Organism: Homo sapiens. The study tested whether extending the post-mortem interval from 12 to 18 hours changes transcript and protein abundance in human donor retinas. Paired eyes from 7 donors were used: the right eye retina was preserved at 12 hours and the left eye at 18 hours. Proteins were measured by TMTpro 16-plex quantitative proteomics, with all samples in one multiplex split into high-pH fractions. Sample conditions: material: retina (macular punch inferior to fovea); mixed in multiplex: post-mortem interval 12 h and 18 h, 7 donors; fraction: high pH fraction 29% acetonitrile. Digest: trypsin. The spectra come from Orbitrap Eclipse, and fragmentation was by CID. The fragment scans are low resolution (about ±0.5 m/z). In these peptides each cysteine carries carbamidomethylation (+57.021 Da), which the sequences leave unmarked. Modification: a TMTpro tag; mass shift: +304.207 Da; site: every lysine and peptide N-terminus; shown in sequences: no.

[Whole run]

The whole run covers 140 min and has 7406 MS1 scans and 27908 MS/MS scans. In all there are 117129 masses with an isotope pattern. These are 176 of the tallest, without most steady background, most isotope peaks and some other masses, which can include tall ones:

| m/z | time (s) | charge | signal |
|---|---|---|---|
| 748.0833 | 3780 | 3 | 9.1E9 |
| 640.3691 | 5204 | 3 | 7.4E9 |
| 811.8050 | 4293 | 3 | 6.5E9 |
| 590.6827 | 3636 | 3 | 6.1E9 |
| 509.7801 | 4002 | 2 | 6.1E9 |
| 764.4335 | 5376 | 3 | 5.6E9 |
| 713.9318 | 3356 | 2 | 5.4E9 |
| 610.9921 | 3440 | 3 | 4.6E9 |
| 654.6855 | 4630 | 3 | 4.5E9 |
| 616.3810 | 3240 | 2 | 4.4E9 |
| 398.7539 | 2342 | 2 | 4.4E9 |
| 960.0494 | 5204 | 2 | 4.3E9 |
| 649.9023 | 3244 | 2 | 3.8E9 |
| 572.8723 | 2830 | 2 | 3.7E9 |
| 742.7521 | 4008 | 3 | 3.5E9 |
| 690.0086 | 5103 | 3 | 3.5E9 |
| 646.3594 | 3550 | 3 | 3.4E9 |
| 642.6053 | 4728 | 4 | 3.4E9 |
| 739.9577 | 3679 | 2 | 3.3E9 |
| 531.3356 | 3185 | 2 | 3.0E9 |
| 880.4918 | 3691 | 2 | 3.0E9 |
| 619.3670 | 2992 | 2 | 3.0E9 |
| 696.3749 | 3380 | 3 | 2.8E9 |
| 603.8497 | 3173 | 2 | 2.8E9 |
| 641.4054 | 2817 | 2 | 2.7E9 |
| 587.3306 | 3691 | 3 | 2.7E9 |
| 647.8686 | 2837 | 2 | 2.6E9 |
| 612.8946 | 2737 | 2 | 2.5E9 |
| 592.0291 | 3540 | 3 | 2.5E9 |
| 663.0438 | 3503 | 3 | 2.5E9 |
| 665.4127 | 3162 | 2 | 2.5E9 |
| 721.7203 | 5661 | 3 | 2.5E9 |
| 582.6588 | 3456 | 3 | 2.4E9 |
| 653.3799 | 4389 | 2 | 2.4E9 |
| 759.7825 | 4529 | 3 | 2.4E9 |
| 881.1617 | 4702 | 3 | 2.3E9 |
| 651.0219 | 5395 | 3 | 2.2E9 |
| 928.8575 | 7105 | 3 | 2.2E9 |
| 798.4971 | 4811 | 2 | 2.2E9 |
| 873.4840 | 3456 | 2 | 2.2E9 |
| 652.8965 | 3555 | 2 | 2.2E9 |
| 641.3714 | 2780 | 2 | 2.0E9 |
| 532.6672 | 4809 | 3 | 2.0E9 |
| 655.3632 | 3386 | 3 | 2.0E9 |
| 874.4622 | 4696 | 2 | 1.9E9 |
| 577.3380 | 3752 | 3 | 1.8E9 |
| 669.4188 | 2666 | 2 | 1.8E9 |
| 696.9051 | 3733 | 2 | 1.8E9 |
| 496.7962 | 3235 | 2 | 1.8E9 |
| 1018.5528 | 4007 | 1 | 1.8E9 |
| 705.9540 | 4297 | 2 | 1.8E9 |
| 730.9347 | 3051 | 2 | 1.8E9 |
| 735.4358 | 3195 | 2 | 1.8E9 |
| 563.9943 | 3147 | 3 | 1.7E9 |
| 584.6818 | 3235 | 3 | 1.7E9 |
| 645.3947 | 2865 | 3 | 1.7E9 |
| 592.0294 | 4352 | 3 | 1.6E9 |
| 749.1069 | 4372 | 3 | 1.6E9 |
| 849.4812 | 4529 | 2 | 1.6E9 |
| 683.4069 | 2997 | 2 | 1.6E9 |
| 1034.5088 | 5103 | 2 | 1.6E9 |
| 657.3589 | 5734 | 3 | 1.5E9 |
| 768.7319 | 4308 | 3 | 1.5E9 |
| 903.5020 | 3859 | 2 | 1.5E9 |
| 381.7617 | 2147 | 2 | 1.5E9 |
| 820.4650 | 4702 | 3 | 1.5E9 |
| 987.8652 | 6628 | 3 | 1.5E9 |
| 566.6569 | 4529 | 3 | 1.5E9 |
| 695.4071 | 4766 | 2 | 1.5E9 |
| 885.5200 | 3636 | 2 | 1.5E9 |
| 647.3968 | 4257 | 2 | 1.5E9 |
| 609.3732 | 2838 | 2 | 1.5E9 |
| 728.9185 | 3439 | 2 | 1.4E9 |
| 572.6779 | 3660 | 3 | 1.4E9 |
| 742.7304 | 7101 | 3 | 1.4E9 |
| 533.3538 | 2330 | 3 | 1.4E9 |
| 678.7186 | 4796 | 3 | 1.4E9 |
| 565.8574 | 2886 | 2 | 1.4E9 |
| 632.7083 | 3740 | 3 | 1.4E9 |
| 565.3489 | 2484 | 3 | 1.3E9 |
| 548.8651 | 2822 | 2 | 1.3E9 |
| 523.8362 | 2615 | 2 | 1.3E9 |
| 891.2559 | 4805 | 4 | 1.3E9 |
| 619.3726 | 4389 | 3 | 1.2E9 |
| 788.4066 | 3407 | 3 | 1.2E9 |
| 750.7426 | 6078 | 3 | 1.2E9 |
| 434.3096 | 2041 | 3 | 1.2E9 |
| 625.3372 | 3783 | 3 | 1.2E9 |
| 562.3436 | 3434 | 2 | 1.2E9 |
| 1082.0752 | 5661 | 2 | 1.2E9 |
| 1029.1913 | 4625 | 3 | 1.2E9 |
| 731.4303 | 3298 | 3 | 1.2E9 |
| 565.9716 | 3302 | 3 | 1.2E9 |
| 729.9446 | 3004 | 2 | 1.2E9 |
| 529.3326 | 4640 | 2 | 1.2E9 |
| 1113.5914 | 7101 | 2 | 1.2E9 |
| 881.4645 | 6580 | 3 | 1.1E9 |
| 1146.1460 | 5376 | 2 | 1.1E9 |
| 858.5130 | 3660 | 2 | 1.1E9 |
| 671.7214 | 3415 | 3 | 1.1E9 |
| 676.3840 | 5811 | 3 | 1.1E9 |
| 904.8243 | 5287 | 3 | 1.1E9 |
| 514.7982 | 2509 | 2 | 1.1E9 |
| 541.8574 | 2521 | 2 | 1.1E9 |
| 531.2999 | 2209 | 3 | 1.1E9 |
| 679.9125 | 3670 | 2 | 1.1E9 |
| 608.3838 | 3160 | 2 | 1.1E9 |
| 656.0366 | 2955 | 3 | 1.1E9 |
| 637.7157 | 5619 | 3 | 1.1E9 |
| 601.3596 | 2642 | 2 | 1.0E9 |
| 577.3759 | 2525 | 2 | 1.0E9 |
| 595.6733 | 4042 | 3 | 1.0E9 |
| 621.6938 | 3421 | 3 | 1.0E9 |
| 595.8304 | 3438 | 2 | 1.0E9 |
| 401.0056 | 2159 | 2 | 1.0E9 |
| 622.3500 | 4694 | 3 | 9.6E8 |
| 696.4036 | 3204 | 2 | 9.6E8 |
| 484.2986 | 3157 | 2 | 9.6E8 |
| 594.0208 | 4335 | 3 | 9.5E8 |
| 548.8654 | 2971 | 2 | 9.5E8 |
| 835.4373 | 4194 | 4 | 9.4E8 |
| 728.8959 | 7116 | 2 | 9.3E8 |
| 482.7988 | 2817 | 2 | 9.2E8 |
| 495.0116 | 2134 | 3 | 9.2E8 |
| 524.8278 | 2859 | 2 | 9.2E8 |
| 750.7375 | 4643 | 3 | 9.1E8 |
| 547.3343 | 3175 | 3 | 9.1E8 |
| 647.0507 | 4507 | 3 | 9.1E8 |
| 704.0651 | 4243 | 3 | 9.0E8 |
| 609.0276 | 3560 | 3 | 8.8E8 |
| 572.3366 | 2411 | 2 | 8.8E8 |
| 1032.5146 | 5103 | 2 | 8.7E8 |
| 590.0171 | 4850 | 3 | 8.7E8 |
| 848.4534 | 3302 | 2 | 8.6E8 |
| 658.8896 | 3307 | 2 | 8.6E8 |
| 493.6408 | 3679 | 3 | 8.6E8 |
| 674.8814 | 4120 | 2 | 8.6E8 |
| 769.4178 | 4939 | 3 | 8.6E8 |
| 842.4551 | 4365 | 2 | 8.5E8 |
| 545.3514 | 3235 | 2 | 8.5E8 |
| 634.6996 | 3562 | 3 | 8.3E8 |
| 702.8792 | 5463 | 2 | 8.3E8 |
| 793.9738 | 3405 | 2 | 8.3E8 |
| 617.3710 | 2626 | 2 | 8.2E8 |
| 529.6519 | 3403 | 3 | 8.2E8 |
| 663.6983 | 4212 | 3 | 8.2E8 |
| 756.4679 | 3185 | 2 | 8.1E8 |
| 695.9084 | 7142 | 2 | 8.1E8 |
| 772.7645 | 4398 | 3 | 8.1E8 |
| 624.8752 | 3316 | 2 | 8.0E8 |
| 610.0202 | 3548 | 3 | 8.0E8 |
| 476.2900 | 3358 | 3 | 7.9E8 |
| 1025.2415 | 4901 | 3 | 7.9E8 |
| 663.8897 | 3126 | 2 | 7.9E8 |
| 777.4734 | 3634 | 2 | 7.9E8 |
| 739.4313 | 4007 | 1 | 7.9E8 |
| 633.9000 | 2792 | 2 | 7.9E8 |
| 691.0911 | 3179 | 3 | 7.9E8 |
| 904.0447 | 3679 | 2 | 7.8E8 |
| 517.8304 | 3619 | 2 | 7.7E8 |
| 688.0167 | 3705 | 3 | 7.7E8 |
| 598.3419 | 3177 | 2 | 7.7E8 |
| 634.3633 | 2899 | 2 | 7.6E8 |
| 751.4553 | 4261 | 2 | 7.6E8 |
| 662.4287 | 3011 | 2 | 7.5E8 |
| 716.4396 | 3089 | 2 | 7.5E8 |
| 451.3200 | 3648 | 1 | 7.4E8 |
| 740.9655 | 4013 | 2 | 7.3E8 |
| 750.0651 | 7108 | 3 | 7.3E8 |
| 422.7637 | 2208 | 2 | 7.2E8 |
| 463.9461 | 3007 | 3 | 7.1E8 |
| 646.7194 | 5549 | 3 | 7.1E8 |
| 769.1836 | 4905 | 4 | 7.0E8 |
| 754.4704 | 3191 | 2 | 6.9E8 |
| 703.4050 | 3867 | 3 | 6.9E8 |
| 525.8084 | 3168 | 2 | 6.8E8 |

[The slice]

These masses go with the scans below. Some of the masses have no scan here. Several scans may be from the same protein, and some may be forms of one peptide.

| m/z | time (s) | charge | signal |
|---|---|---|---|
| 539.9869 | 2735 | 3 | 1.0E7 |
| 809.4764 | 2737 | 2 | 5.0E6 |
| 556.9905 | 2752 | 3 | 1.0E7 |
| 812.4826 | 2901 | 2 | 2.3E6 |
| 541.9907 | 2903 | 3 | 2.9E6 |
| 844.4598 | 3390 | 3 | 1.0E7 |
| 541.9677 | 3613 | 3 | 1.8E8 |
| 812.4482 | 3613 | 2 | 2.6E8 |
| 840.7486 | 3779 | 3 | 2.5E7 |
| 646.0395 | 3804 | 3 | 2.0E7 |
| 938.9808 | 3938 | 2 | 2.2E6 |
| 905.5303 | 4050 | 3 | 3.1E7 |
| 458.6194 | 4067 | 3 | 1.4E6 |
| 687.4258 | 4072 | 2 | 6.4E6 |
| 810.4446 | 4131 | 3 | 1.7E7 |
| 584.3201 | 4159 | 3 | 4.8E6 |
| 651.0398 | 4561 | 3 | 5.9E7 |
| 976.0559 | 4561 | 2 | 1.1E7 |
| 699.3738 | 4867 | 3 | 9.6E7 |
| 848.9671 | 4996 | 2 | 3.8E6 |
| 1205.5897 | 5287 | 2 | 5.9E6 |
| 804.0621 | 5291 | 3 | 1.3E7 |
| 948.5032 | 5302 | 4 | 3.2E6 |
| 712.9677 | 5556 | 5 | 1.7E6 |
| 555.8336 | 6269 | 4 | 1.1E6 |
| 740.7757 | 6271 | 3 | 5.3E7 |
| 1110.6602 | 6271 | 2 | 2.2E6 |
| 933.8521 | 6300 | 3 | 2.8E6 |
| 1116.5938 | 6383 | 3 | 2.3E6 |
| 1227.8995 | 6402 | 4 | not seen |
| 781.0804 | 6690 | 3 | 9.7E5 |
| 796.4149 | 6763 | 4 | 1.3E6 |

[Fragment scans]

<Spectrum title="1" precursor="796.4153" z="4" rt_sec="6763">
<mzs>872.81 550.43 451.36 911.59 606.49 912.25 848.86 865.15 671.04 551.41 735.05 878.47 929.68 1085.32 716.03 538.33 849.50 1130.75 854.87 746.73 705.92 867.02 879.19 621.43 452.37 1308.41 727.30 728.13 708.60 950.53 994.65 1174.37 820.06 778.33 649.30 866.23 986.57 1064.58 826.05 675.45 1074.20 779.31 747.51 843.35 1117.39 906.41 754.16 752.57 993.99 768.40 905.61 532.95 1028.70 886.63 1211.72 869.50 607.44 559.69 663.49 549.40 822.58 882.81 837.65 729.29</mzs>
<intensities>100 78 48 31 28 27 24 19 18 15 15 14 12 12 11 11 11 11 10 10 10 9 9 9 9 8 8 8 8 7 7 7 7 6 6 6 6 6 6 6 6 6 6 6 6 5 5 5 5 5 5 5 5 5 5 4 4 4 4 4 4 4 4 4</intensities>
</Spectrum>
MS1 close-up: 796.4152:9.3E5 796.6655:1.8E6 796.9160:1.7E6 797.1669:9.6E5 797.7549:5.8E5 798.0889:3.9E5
Best candidate: LQEFQNFEQIFEECISQSAVK - very high
Labelled peaks:
- y2, 550.43
- y1, 451.36
- b7^2, 606.49
- b11^2, 865.15
- b8^2, 671.04
- y2+i, 551.41
- b9^2, 735.05
- b12^2, 929.68
- b15^2, 1130.75
- y3, 621.43
- y1+i, 452.37
- b19-18^2, 1308.41
- y4, 708.60
- b5, 950.53
- y14^2, 986.57
- b6, 1064.58
- b3, 675.45
- b14^2, 1074.20
- b13^2, 993.99
- y6-18, 905.61
- b7, 1211.72
- b4, 822.58

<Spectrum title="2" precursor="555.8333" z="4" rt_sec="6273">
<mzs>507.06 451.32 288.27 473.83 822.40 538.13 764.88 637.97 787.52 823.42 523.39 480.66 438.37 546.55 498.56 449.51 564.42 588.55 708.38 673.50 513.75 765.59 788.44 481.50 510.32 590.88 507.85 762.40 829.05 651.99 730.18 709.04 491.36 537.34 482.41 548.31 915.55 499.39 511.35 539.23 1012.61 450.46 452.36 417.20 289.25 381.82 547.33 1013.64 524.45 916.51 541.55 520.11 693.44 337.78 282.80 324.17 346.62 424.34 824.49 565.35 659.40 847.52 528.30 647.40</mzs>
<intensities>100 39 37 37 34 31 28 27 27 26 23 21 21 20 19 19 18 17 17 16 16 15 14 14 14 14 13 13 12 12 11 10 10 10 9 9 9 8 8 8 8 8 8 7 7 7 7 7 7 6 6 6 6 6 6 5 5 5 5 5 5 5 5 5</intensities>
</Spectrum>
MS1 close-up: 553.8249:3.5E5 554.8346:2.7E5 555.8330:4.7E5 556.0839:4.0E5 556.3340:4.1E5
Best candidate: DQVDIAVQELLQLK - very high
Labelled peaks:
- y1, 451.32
- b6^2, 473.83
- b11^2, 764.88
- y8^2, 637.97
- y11^2 or y4-18, 787.52
- b7^2, 523.39
- y2, 564.42
- y7^2, 588.55
- b10^2, 708.38
- y9^2, 673.50
- b4, 762.40
- b12^2, 829.05
- b9^2, 651.99
- y10^2, 730.18
- b2, 548.31
- y1+i, 452.36
- y2^2, 282.80
- y2+i, 565.35
- a5, 847.52
- b3, 647.40

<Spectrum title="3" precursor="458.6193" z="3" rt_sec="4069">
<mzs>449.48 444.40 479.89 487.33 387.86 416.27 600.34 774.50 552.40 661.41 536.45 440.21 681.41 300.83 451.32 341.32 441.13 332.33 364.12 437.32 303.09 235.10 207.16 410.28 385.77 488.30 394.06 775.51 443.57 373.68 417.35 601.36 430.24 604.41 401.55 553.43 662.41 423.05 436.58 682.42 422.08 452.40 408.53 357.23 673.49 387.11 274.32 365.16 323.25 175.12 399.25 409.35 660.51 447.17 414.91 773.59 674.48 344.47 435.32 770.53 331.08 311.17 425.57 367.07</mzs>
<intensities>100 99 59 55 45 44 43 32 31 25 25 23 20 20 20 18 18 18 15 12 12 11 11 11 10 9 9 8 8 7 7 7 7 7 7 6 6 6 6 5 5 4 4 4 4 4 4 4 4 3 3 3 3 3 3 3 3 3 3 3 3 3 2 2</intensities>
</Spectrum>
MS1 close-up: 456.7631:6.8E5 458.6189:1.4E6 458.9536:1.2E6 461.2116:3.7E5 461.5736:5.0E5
Best candidate: DLAGIIAIQR - very high
Labelled peaks:
- b6^2, 444.40
- b7^2, 479.89
- y4, 487.33
- b5^2, 387.86
- y3, 416.27
- b9^2 or y5, 600.34
- b5, 774.50
- b4, 661.41
- b8^2, 536.45
- y5^2, 300.83
- y2, 303.09
- y7^2, 385.77
- y4+i, 488.30
- b5+i, 775.51
- y3+i, 417.35
- b3, 604.41
- b4+i, 662.41
- y6^2, 357.23
- y1, 175.12
- y3-17, 399.25
- y7, 770.53

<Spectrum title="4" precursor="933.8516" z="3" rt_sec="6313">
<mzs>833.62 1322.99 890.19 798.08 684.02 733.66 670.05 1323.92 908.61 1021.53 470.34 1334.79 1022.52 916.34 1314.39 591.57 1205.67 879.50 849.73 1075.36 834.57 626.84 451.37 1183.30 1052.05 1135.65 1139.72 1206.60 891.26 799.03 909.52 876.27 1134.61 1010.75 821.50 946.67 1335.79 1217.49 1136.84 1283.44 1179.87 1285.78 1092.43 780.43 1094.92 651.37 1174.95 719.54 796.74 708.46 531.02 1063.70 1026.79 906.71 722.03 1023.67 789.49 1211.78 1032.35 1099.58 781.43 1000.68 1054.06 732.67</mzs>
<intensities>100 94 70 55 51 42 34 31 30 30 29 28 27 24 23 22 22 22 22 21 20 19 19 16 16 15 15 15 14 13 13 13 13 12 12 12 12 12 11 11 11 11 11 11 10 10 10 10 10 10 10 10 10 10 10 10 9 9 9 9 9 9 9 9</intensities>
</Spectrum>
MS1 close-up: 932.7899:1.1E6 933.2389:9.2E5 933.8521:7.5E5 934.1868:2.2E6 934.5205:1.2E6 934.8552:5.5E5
Best candidate: KSDLEANVEALIQETDFLR - very high
Labelled peaks:
- b10^2, 833.62
- b11^2, 890.19
- b9^2, 798.08
- b7^2, 684.02
- b8^2, 733.66
- y7, 908.61
- y8, 1021.53
- b3^2, 470.34
- y11, 1334.79
- b5^2, 591.57
- y10, 1205.67
- b14^2, 1075.36
- b16^2, 1183.30
- y10+i, 1206.60
- y7+i, 909.52
- y9, 1134.61
- b13^2, 1010.75
- b12^2, 946.67
- y11+i, 1335.79
- y6, 780.43
- y5, 651.37
- y18^2, 1032.35

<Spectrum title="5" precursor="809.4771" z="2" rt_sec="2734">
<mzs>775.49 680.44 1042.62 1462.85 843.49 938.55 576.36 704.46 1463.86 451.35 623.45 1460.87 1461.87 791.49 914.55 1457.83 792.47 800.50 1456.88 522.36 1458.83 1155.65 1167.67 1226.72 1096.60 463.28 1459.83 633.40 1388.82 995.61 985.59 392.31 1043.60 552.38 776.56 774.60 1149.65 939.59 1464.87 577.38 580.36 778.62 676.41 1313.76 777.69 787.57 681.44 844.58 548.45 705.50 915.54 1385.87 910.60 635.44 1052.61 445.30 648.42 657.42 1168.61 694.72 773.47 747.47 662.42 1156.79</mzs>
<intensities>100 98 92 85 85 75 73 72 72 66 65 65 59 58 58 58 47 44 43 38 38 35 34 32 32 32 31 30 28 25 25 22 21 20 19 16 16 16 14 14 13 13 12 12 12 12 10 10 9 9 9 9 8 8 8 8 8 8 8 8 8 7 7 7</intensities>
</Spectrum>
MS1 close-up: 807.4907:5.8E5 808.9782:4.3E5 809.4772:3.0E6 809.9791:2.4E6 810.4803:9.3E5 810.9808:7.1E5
Best candidate: SALGAAYGTAK - very high
Labelled peaks:
- b6, 775.49
- y4, 680.44
- y8, 1042.62
- y5, 843.49
- b7, 938.55
- b3, 576.36
- b5, 704.46
- y1, 451.35
- y3, 623.45
- y6, 914.55
- precursor-18^2, 800.50
- y2, 522.36
- y9, 1155.65
- b10, 1167.67
- y10, 1226.72
- b9, 1096.60
- b2, 463.28
- b4, 633.40
- b8, 995.61
- y7, 985.59
- b1, 392.31
- y8+i, 1043.60
- b6+i, 776.56
- b10-18, 1149.65
- b7+i, 939.59
- b3+i, 577.38
- a5, 676.41
- y4+i, 681.44
- y5+i, 844.58
- a3, 548.45
- b5+i, 705.50
- y6+i, 915.54
- b2-18, 445.30
- b10+i, 1168.61
- a6, 747.47
- y4-18, 662.42
- y9+i, 1156.79

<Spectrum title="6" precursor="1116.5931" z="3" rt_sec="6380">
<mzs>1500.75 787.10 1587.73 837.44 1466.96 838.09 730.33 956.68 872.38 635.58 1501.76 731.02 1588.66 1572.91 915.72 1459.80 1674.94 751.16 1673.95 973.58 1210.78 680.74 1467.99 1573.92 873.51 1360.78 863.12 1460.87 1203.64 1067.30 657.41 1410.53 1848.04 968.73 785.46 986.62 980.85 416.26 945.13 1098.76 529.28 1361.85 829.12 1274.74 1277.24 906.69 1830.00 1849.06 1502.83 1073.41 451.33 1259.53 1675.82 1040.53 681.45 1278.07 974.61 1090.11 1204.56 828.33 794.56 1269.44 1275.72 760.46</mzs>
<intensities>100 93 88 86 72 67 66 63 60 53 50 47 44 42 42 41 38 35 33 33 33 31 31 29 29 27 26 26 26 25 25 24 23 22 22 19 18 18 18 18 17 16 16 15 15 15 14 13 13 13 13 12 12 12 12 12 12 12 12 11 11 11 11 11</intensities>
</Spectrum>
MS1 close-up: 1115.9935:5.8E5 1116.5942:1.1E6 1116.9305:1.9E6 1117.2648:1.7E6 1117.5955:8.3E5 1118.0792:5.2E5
Best candidate: LGVADIIDCVVLTSSPEATETSQQLQLR - very high
Labelled peaks:
- y13, 1500.75
- b12^2, 787.10
- y14 or b27^2, 1587.73
- b25^2, 1466.96
- y15^2, 838.09
- y7, 872.38
- y13+i, 1501.76
- b12, 1572.91
- b15-18^2, 915.72
- b11, 1459.80
- y15, 1674.94
- y13^2, 751.16
- b13, 1673.95
- y8, 973.58
- b12+i, 1573.92
- b10, 1360.78
- b11+i, 1460.87
- y10, 1203.64
- y5, 657.41
- b24^2, 1410.53
- b15, 1848.04
- y6, 785.46
- b7, 986.62
- y3, 416.26
- y17^2, 945.13
- y4, 529.28
- b10+i, 1361.85
- y15-18^2, 829.12
- y11, 1274.74
- b15-18, 1830.00
- b15+i, 1849.06
- b18^2, 1073.41
- y15+i, 1675.82
- y8+i, 974.61
- y10+i, 1204.56
- y14^2, 794.56
- y11+i, 1275.72
- b5, 760.46

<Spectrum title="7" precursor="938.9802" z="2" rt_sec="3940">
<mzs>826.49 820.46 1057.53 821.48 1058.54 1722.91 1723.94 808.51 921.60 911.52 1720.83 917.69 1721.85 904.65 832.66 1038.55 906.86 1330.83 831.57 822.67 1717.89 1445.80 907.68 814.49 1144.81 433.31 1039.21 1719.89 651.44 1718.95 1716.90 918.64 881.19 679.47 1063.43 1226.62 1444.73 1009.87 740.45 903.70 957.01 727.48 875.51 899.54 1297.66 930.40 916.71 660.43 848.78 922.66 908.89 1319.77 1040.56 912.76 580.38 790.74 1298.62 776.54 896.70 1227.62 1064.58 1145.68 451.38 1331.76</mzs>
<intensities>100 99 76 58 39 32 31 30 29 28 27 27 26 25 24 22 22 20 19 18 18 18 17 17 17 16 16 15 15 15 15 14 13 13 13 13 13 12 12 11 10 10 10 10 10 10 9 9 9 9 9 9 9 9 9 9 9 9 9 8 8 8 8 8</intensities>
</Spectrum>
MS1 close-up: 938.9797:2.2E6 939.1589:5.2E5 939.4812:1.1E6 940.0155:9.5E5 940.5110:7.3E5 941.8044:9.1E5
Best candidate: QFAYQN[Deamidated]SWGLTTR - very high
Labelled peaks:
- y7, 820.46
- b6, 1057.53
- y7+i, 821.48
- b6+i, 1058.54
- b8, 1330.83
- b4, 814.49
- b1, 433.31
- b3, 651.44
- y9, 1063.43
- y10, 1226.62
- y12, 1444.73
- y11, 1297.66
- b6-17, 1040.56
- b2, 580.38
- y11+i, 1298.62
- y10+i, 1227.62
- y9+i, 1064.58
- b8+i, 1331.76

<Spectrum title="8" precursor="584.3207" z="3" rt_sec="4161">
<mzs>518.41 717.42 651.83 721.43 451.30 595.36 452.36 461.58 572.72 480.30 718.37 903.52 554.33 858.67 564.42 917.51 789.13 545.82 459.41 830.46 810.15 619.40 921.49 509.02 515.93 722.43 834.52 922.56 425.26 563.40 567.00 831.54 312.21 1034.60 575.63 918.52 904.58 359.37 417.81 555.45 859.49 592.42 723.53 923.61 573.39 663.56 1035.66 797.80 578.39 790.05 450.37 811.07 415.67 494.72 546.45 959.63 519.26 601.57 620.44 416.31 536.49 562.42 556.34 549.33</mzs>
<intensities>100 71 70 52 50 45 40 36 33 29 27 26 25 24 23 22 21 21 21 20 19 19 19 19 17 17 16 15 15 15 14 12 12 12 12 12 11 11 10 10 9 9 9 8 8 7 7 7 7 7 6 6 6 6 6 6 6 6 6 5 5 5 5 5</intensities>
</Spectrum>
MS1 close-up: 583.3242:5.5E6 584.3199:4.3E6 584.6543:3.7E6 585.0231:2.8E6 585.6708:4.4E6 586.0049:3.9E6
Best candidate: TWELSLYELHR - very high
Labelled peaks:
- y5, 717.42
- b3, 721.43
- b5^2, 461.58
- y5+i, 718.37
- b5-18, 903.52
- y4, 554.33
- a2, 564.42
- y7, 917.51
- b10^2, 789.13
- y7^2, 459.41
- y6, 830.46
- b5, 921.49
- b6-18^2, 509.02
- y8^2, 515.93
- b3+i, 722.43
- b4, 834.52
- y3, 425.26
- y6+i, 831.54
- y2, 312.21
- b6, 1034.60
- y7+i, 918.52
- b5-18+i, 904.58
- y5^2, 359.37
- y4+i, 555.45
- b2, 592.42
- b6+i, 1035.66
- precursor-18^3, 578.39
- y7-18^2, 450.37
- y6^2, 415.67

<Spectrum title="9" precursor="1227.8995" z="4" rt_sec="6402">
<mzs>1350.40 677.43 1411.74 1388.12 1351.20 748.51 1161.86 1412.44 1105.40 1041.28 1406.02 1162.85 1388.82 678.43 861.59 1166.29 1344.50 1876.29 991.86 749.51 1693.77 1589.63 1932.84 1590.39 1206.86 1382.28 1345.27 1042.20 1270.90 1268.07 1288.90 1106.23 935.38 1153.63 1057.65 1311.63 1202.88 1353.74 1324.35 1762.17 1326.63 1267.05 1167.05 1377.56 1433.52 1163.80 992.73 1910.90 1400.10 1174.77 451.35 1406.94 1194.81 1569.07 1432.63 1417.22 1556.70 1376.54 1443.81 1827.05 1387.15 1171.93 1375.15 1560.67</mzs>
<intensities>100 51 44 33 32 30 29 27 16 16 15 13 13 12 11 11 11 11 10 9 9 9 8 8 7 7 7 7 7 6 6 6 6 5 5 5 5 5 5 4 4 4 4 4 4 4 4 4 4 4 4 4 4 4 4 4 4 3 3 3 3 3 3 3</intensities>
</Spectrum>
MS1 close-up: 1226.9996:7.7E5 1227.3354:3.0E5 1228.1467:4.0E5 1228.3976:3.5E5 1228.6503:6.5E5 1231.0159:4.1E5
Best candidate: YITSLNEDSTVHGFLVQLPLDSENSINTEEVINAIAPEK - high
Labelled peaks:
- y22^2 or b34^3, 1350.40
- y3, 677.43
- b10-17, 1411.74
- y10, 1388.12
- y4, 748.51
- b18^2, 1161.86
- b17^2, 1105.40
- b16^2, 1041.28
- y23-18^2, 1406.02
- y3+i, 678.43
- y5, 861.59
- b15^2, 991.86
- y4+i, 749.51
- b26^2, 1589.63
- b21^2, 1324.35
- b20^2, 1267.05
- y1, 451.35
- y30^3, 1194.81
- b23^2, 1432.63
- y14-18, 1827.05

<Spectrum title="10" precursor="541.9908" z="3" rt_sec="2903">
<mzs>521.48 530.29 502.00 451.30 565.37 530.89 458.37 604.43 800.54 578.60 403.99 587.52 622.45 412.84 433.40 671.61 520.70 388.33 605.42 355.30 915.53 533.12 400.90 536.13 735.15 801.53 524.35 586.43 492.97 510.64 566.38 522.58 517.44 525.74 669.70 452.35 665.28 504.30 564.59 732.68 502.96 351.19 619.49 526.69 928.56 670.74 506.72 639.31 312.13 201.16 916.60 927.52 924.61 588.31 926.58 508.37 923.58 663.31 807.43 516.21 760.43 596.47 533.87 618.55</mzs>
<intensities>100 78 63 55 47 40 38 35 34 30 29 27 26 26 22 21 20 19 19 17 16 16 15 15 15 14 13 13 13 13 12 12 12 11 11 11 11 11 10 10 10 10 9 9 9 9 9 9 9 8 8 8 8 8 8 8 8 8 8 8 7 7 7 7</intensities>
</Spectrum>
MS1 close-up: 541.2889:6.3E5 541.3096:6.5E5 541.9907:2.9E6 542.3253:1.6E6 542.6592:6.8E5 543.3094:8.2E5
Best candidate: VLSPVDSGNK - very high
Labelled peaks:
- b8-18^2, 521.48
- b8^2, 530.29
- b7^2, 502.00
- y1, 451.30
- y2, 565.37
- b6^2, 458.37
- b3, 604.43
- b5, 800.54
- b9^2, 587.52
- y3, 622.45
- y5^2, 412.84
- y4^2, 355.30
- b6, 915.53
- b5^2, 400.90
- precursor-18^3, 536.13
- b5+i, 801.53
- b3-18, 586.43
- b7-18^2, 492.97
- y2+i, 566.38
- b2, 517.44
- y1+i, 452.35
- b6+i, 916.60
- y6, 923.58
- y5-17, 807.43

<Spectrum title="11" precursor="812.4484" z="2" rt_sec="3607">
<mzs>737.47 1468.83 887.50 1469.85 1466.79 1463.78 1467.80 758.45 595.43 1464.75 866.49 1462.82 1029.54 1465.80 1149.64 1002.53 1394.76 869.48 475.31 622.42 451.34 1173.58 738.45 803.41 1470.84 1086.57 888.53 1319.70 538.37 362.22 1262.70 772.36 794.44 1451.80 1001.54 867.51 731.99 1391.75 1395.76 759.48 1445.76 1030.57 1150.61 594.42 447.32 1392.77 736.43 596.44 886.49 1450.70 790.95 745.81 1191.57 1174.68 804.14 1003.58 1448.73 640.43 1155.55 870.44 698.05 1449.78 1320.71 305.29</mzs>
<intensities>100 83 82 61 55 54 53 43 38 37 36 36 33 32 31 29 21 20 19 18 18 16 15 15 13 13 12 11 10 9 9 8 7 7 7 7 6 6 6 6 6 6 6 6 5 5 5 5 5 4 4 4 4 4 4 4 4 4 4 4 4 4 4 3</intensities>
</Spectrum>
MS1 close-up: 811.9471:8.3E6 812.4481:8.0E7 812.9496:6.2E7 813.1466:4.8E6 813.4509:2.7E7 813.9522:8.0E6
Best candidate: GLFDEYGSK - very high
Labelled peaks:
- b4, 737.47
- y5, 887.50
- y4, 758.45
- y3, 595.43
- b5, 866.49
- b6, 1029.54
- y7, 1149.64
- y6, 1002.53
- y5-18, 869.48
- b2, 475.31
- b3, 622.42
- y1, 451.34
- b8, 1173.58
- b4+i, 738.45
- precursor-18^2, 803.41
- b7, 1086.57
- y5+i, 888.53
- y2, 538.37
- b1, 362.22
- y8, 1262.70
- a6, 1001.54
- b5+i, 867.51
- y4+i, 759.48
- b6+i, 1030.57
- y7+i, 1150.61
- a3, 594.42
- a2, 447.32
- y3+i, 596.44
- b8+i, 1174.68
- y6+i, 1003.58
- b8-18, 1155.55

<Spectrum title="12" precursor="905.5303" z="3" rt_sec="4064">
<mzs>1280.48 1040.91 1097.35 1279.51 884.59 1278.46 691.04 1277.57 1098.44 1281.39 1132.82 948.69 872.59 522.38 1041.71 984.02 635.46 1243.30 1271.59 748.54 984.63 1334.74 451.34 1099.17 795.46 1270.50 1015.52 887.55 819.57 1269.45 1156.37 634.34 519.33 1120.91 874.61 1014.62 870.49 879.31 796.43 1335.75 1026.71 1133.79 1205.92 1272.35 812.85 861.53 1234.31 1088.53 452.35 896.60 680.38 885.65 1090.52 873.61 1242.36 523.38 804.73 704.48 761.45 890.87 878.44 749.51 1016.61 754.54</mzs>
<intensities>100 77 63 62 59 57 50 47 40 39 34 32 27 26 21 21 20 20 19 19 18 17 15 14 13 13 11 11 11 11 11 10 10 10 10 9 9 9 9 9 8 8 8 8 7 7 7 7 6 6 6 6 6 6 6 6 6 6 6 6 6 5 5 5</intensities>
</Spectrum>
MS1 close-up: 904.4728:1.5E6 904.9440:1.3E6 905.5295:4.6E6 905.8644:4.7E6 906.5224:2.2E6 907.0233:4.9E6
Best candidate: GITNALSEEDKEALIAK - very high
Labelled peaks:
- b14^2, 1040.91
- b15^2, 1097.35
- y7^2, 691.04
- b16^2, 1132.82
- y6 or b12^2, 948.69
- y2, 522.38
- b13^2, 984.02
- y3, 635.46
- y4, 748.54
- b10, 1334.74
- y1, 451.34
- y5, 819.57
- y15^2, 1120.91
- b6, 874.61
- b10+i, 1335.75
- b8, 1090.52
- y2+i, 523.38
- b5, 761.45
- y4+i, 749.51

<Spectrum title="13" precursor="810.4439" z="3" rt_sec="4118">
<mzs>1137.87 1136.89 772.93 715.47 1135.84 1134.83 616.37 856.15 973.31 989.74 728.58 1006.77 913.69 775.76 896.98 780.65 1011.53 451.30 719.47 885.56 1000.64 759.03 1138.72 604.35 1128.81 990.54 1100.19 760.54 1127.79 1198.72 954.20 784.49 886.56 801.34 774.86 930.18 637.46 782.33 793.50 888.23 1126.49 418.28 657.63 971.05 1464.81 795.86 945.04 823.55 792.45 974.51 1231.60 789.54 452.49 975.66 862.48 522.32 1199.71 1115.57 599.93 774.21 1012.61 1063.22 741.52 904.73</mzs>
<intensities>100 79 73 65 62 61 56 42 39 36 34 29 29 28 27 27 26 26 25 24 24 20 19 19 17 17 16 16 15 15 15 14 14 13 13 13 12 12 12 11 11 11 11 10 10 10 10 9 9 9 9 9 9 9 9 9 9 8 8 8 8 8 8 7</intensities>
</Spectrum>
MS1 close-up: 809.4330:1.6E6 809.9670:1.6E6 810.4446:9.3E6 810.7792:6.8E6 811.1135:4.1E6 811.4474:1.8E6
Best candidate: IADDKYN[Deamidated]DTFWK - very high
Labelled peaks:
- b8^2, 772.93
- b7^2, 715.47
- y8^2, 856.15
- b11^2, 989.74
- y11^2, 1006.77
- y9^2, 913.69
- b10^2, 896.98
- y1, 451.30
- b4, 719.47
- y4, 885.56
- y5, 1000.64
- b3, 604.35
- y3, 784.49
- y4+i, 886.56
- y2, 637.46
- b10-18^2, 888.23
- b1, 418.28
- y10^2, 971.05
- b9^2, 823.55
- y1+i, 452.49
- y6, 1115.57
- y9-18^2, 904.73

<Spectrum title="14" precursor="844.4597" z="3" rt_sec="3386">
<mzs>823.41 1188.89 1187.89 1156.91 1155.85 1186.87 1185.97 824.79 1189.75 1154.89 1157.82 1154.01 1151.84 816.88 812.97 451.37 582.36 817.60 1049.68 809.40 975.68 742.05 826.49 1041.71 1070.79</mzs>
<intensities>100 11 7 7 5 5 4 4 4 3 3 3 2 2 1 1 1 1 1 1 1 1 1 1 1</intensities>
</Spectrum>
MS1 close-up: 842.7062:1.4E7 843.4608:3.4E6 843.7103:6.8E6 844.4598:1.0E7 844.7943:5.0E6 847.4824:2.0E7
Best candidate: SGTGIAAM[Oxidation]SVMRPEQIMK - low; else SGTGIAAMSVM[Oxidation]RPEQIMK - low
The doubt is over which residue is modified.
Labelled peaks for the leading candidate:
- y4, 823.41
- y7-17, 1188.89
- y7-18, 1187.89
- y7-17+i, 1189.75

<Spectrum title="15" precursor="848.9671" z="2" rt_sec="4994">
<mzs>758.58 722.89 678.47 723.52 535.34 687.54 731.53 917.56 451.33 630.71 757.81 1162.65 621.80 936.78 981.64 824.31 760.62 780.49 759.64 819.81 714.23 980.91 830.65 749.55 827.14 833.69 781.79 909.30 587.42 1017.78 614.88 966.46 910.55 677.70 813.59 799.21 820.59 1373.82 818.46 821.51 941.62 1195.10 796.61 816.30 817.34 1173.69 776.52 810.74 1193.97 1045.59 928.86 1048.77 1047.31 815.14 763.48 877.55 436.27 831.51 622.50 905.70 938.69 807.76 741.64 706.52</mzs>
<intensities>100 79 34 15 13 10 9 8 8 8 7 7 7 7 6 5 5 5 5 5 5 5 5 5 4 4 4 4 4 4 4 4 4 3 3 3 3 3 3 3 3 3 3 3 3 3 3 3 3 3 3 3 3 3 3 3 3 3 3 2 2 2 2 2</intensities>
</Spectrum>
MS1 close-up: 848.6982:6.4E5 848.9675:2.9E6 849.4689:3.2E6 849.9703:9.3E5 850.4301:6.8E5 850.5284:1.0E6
Best candidate: MVPVSVQQSLAAY - high
Labelled peaks:
- b2, 535.34
- b4, 731.53
- b6, 917.56
- y11, 1162.65
- y7, 780.49
- y9, 966.46
- b10, 1373.82
- b5, 818.46
- b8, 1173.69
- b7, 1045.59
- y7-17, 763.48
- b1, 436.27

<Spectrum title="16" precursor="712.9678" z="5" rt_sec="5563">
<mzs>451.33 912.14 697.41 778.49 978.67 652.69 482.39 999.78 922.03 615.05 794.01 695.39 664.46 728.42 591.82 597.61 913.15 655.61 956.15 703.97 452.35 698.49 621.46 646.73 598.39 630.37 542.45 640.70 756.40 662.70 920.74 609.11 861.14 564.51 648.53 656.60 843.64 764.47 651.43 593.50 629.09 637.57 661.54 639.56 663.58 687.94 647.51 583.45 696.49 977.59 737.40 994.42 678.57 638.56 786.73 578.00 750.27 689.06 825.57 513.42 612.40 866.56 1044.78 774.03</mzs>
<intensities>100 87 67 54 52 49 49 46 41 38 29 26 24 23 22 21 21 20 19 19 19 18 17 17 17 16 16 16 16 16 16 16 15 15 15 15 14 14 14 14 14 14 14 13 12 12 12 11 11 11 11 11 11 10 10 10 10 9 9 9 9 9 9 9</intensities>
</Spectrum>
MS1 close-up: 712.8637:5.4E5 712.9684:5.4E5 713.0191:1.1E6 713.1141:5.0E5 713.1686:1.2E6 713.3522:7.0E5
Best candidate: SCVLFNCAALASQIAAEQNLDNDEGLK selected as M+1 - high
Labelled peaks:
- y1, 451.33
- b15^2, 956.15
- y1+i, 452.35
- y3, 621.46
- b14^2, 920.74
- y13^2, 861.14
- y2, 564.51
- b4, 764.47
- b3, 651.43
- y4, 750.27

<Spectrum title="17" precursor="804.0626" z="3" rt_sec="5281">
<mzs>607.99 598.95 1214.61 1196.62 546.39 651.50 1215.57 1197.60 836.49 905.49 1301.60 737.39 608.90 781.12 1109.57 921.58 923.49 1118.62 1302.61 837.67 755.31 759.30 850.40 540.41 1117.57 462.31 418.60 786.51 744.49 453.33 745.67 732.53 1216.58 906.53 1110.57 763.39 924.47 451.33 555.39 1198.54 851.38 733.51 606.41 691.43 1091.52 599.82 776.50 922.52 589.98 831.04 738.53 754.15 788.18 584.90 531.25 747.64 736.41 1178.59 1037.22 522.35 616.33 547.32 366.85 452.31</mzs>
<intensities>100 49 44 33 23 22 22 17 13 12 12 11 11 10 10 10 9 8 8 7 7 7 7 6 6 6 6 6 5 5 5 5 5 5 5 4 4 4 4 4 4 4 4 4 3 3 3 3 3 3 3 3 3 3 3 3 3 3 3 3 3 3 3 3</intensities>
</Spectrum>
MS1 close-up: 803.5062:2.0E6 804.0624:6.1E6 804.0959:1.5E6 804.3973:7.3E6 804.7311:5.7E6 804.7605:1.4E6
Best candidate: DSVMVSWSPPVASFDYYR - very high
Labelled peaks:
- y10^2, 607.99
- b8^2 or y10-18^2, 598.95
- y10, 1214.61
- b8, 1196.62
- y11^2, 651.50
- y10+i, 1215.57
- b8+i, 1197.60
- b5, 836.49
- b6-18, 905.49
- y11, 1301.60
- b4, 737.39
- b12^2, 781.12
- b7, 1109.57
- y7, 921.58
- b6, 923.49
- b17^2, 1118.62
- y11+i, 1302.61
- y6, 850.40
- y9, 1117.57
- y12^2, 744.49
- b6-18+i, 906.53
- b7+i, 1110.57
- y5, 763.39
- b6+i, 924.47
- y6+i, 851.38
- b3, 606.41
- y7+i, 922.52
- b4+i, 738.53
- b8-18, 1178.59
- b16^2, 1037.22
- y4, 616.33

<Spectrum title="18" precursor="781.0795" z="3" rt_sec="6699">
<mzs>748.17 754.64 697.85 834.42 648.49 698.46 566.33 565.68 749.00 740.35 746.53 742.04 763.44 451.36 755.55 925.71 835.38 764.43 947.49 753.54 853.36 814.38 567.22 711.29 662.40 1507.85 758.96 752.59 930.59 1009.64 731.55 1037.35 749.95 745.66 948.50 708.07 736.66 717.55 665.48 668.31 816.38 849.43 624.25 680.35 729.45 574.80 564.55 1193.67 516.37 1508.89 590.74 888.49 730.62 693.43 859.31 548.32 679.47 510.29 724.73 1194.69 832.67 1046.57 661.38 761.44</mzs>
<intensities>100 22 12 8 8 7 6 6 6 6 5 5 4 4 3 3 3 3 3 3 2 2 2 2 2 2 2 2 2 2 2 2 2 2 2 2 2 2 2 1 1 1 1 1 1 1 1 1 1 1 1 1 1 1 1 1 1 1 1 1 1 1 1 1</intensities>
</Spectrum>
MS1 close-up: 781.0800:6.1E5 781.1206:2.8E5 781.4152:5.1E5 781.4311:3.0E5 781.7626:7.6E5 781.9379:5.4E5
Best candidate: LGSGDDISVFVIPLGGPGSYS - high
Labelled peaks:
- b12^2, 754.64
- b11^2, 697.85
- y9, 834.42
- b10^2, 648.49
- y9+i, 835.38
- y10, 947.49
- b12, 1507.85
- y10+i, 948.50
- b12+i, 1508.89

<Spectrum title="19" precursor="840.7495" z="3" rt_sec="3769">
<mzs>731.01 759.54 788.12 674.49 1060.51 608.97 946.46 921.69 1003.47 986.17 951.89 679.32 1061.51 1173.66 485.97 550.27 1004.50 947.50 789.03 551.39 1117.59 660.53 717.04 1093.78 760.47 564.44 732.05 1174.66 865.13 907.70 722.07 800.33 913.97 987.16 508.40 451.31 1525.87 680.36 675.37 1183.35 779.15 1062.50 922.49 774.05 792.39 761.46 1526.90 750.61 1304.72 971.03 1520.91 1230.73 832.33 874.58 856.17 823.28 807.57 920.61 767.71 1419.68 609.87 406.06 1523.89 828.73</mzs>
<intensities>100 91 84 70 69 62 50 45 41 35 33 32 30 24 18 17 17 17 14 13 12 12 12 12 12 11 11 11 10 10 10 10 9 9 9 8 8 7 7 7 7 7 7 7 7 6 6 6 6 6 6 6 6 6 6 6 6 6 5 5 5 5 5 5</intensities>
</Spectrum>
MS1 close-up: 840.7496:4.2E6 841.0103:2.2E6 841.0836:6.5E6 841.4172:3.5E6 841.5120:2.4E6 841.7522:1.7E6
Best candidate: TAIHTAAMDMLGGPGIESQCR - very high
Labelled peaks:
- b11^2, 731.01
- b12^2, 759.54
- b13^2, 788.12
- b10^2, 674.49
- y10, 1060.51
- b9^2, 608.97
- y8, 946.46
- b16^2, 921.69
- y9, 1003.47
- b17^2, 986.17
- y5, 679.32
- y10+i, 1061.51
- y11 or b20^2, 1173.66
- b7^2, 485.97
- y4, 550.27
- y9+i, 1004.50
- y8+i, 947.50
- b19^2, 1093.78
- b15^2, 865.13
- b11-18^2, 722.07
- y5+i, 680.36
- y6, 792.39
- b12-18^2, 750.61
- y12, 1304.72
- y7-17, 832.33
- y13, 1419.68

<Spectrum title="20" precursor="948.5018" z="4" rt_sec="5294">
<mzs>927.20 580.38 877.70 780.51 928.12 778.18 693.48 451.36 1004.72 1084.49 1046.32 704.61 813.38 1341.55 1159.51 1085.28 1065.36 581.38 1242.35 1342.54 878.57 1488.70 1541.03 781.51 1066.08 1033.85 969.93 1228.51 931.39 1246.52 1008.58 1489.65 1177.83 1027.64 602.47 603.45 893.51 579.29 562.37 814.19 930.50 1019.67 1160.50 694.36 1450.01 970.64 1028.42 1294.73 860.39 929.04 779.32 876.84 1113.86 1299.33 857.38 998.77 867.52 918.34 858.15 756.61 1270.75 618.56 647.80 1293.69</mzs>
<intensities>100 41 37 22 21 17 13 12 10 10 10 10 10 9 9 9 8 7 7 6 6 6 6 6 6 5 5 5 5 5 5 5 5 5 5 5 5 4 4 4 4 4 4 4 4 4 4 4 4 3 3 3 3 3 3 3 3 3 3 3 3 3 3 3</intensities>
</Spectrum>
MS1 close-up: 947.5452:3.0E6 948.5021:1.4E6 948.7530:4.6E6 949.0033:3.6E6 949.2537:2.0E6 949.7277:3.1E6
Best candidate: KEELGELFAQVPSMGEEGGDADLSIEK - very high
Labelled peaks:
- b11^2, 927.20
- y2, 580.38
- b10^2 or y14^2, 877.70
- y4, 780.51
- b8^2, 778.18
- y3, 693.48
- y1, 451.36
- b14^2, 1084.49
- b7^2, 704.61
- b9^2, 813.38
- y2+i, 581.38
- b17^2, 1242.35
- y4+i, 781.51
- y16^2, 969.93
- y6, 1008.58
- y5, 893.51
- y2-18, 562.37
- y3+i, 694.36
- b22^2, 1450.01
- b6, 1294.73
- b19^2, 1299.33
- b18^2, 1270.75

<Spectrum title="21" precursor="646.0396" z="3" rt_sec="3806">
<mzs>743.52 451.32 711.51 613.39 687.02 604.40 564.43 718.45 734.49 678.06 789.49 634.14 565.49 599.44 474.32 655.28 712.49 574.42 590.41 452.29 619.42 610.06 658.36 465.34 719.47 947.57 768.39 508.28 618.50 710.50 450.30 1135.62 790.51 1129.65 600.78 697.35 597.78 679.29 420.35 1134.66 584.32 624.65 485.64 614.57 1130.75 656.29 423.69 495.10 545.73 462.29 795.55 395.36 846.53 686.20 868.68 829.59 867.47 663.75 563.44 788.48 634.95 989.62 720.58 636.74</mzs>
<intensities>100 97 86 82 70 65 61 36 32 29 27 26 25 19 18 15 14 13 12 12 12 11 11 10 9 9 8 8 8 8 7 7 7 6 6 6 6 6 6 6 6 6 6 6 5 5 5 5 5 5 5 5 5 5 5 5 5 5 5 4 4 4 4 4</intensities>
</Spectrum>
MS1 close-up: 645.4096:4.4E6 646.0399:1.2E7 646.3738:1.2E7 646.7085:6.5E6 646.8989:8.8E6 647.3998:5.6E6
Best candidate: unknown

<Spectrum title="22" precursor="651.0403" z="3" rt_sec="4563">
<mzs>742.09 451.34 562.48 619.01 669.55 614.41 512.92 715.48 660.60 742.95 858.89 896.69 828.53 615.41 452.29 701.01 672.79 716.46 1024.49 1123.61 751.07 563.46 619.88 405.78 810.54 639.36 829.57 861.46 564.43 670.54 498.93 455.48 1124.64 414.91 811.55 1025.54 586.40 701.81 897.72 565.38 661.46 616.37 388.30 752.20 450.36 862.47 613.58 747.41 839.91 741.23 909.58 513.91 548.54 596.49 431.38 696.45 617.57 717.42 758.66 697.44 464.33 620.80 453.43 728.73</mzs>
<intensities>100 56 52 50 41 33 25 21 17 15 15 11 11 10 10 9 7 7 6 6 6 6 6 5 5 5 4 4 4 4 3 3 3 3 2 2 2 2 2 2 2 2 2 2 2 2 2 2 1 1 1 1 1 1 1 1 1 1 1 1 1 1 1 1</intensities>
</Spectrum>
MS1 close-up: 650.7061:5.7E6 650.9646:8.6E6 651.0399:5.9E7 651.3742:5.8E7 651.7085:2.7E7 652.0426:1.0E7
Best candidate: AEIENYVLTYK - very high
Labelled peaks:
- b10-18^2, 742.09
- y1, 451.34
- b7^2, 562.48
- b8^2, 619.01
- b9^2, 669.55
- y2, 614.41
- b6^2, 512.92
- y3, 715.48
- b9-18^2, 660.60
- y4, 828.53
- y2+i, 615.41
- y1+i, 452.29
- y3+i, 716.46
- b6, 1024.49
- b7, 1123.61
- b10^2, 751.07
- y4-18, 810.54
- y4+i, 829.57
- b5, 861.46
- b7+i, 1124.64
- y4^2, 414.91
- b6+i, 1025.54
- b5+i, 862.47

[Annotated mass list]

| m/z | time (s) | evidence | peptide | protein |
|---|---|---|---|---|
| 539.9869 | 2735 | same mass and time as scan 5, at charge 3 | SALGAAYGTAK | ATP6V0C |
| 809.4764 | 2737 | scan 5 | SALGAAYGTAK | ATP6V0C |
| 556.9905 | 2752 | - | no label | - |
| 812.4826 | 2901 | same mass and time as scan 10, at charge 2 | VLSPVDSGNK | SPTB |
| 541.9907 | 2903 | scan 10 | VLSPVDSGNK | SPTB |
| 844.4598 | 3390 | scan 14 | SGTGIAAM[Oxidation]SVMRPEQIMK (site uncertain) | ATP6V0C |
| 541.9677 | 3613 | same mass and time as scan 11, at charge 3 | GLFDEYGSK | HSP90B1 (or a close relative) |
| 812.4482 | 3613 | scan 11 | GLFDEYGSK | HSP90B1 (or a close relative) |
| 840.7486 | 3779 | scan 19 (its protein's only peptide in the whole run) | TAIHTAAMDMLGGPGIESQCR | HSDL2 (rests on one peptide) |
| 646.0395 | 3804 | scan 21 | no label | - |
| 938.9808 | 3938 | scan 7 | QFAYQN[Deamidated]SWGLTTR | EPRS1 |
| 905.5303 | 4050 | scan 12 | GITNALSEEDKEALIAK | EPRS1 |
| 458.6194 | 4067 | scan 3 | DLAGIIAIQR | SPTB |
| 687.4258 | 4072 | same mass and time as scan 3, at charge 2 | DLAGIIAIQR | SPTB |
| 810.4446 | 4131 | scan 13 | IADDKYN[Deamidated]DTFWK | HSP90B1 |
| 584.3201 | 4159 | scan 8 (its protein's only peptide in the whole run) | TWELSLYELHR | RING1 (rests on one peptide) |
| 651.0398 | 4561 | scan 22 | AEIENYVLTYK | TNR |
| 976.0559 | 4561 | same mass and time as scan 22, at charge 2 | AEIENYVLTYK | TNR |
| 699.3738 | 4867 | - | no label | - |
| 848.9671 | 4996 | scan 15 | MVPVSVQQSLAAY | PDCD6IP |
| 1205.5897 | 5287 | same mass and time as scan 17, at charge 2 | DSVMVSWSPPVASFDYYR | TNR |
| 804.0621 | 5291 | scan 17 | DSVMVSWSPPVASFDYYR | TNR |
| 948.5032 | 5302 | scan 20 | KEELGELFAQVPSMGEEGGDADLSIEK | SPTB |
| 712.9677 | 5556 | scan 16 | SCVLFNCAALASQIAAEQNLDNDEGLK selected as M+1 | PDCD6IP |
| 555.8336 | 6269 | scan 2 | DQVDIAVQELLQLK | EPRS1 |
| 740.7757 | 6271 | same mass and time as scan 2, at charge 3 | DQVDIAVQELLQLK | EPRS1 |
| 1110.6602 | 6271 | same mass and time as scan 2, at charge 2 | DQVDIAVQELLQLK | EPRS1 |
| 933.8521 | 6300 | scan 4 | KSDLEANVEALIQETDFLR | - |
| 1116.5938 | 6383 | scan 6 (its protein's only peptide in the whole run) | LGVADIIDCVVLTSSPEATETSQQLQLR | NFATC2IP (rests on one peptide) |
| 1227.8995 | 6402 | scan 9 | YITSLNEDSTVHGFLVQLPLDSENSINTEEVINAIAPEK | MTHFD1 |
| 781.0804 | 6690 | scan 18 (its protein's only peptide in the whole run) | LGSGDDISVFVIPLGGPGSYS | PPM1J (rests on one peptide) |
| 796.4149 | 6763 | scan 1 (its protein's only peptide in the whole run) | LQEFQNFEQIFEECISQSAVK | MFN1 (rests on one peptide) |

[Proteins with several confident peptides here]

- Scans 2, 7 and 12: 3 peptides of Bifunctional glutamate/proline--tRNA ligase (EPRS1, P07814). These scans cover residues 926-939, 1266-1278 and 1310-1326 of its 1512 residues.
- Scans 3, 10 and 20: 3 peptides of Spectrin beta chain, erythrocytic (SPTB, P11277). These scans cover residues 986-995, 1224-1233 and 1432-1458 of its 2137 residues.
- Scans 5 and 14: 2 peptides of V-type proton ATPase 16 kDa proteolipid subunit c (ATP6V0C, P27449). These scans cover residues 26-54 of its 155 residues.
- Scans 11 and 13: 2 peptides of Endoplasmin (HSP90B1, P14625). These scans cover residues 396-404 and 475-486 of its 803 residues. 1 of the peptides could also come from a close relative.
- Scans 15 and 16: 2 peptides of Programmed cell death 6-interacting protein (PDCD6IP, Q8WUM4). These scans cover residues 121-147 and 358-370 of its 868 residues.
- Scans 17 and 22: 2 peptides of Tenascin-R (TNR, Q92752). These scans cover residues 878-895 and 1066-1076 of its 1358 residues.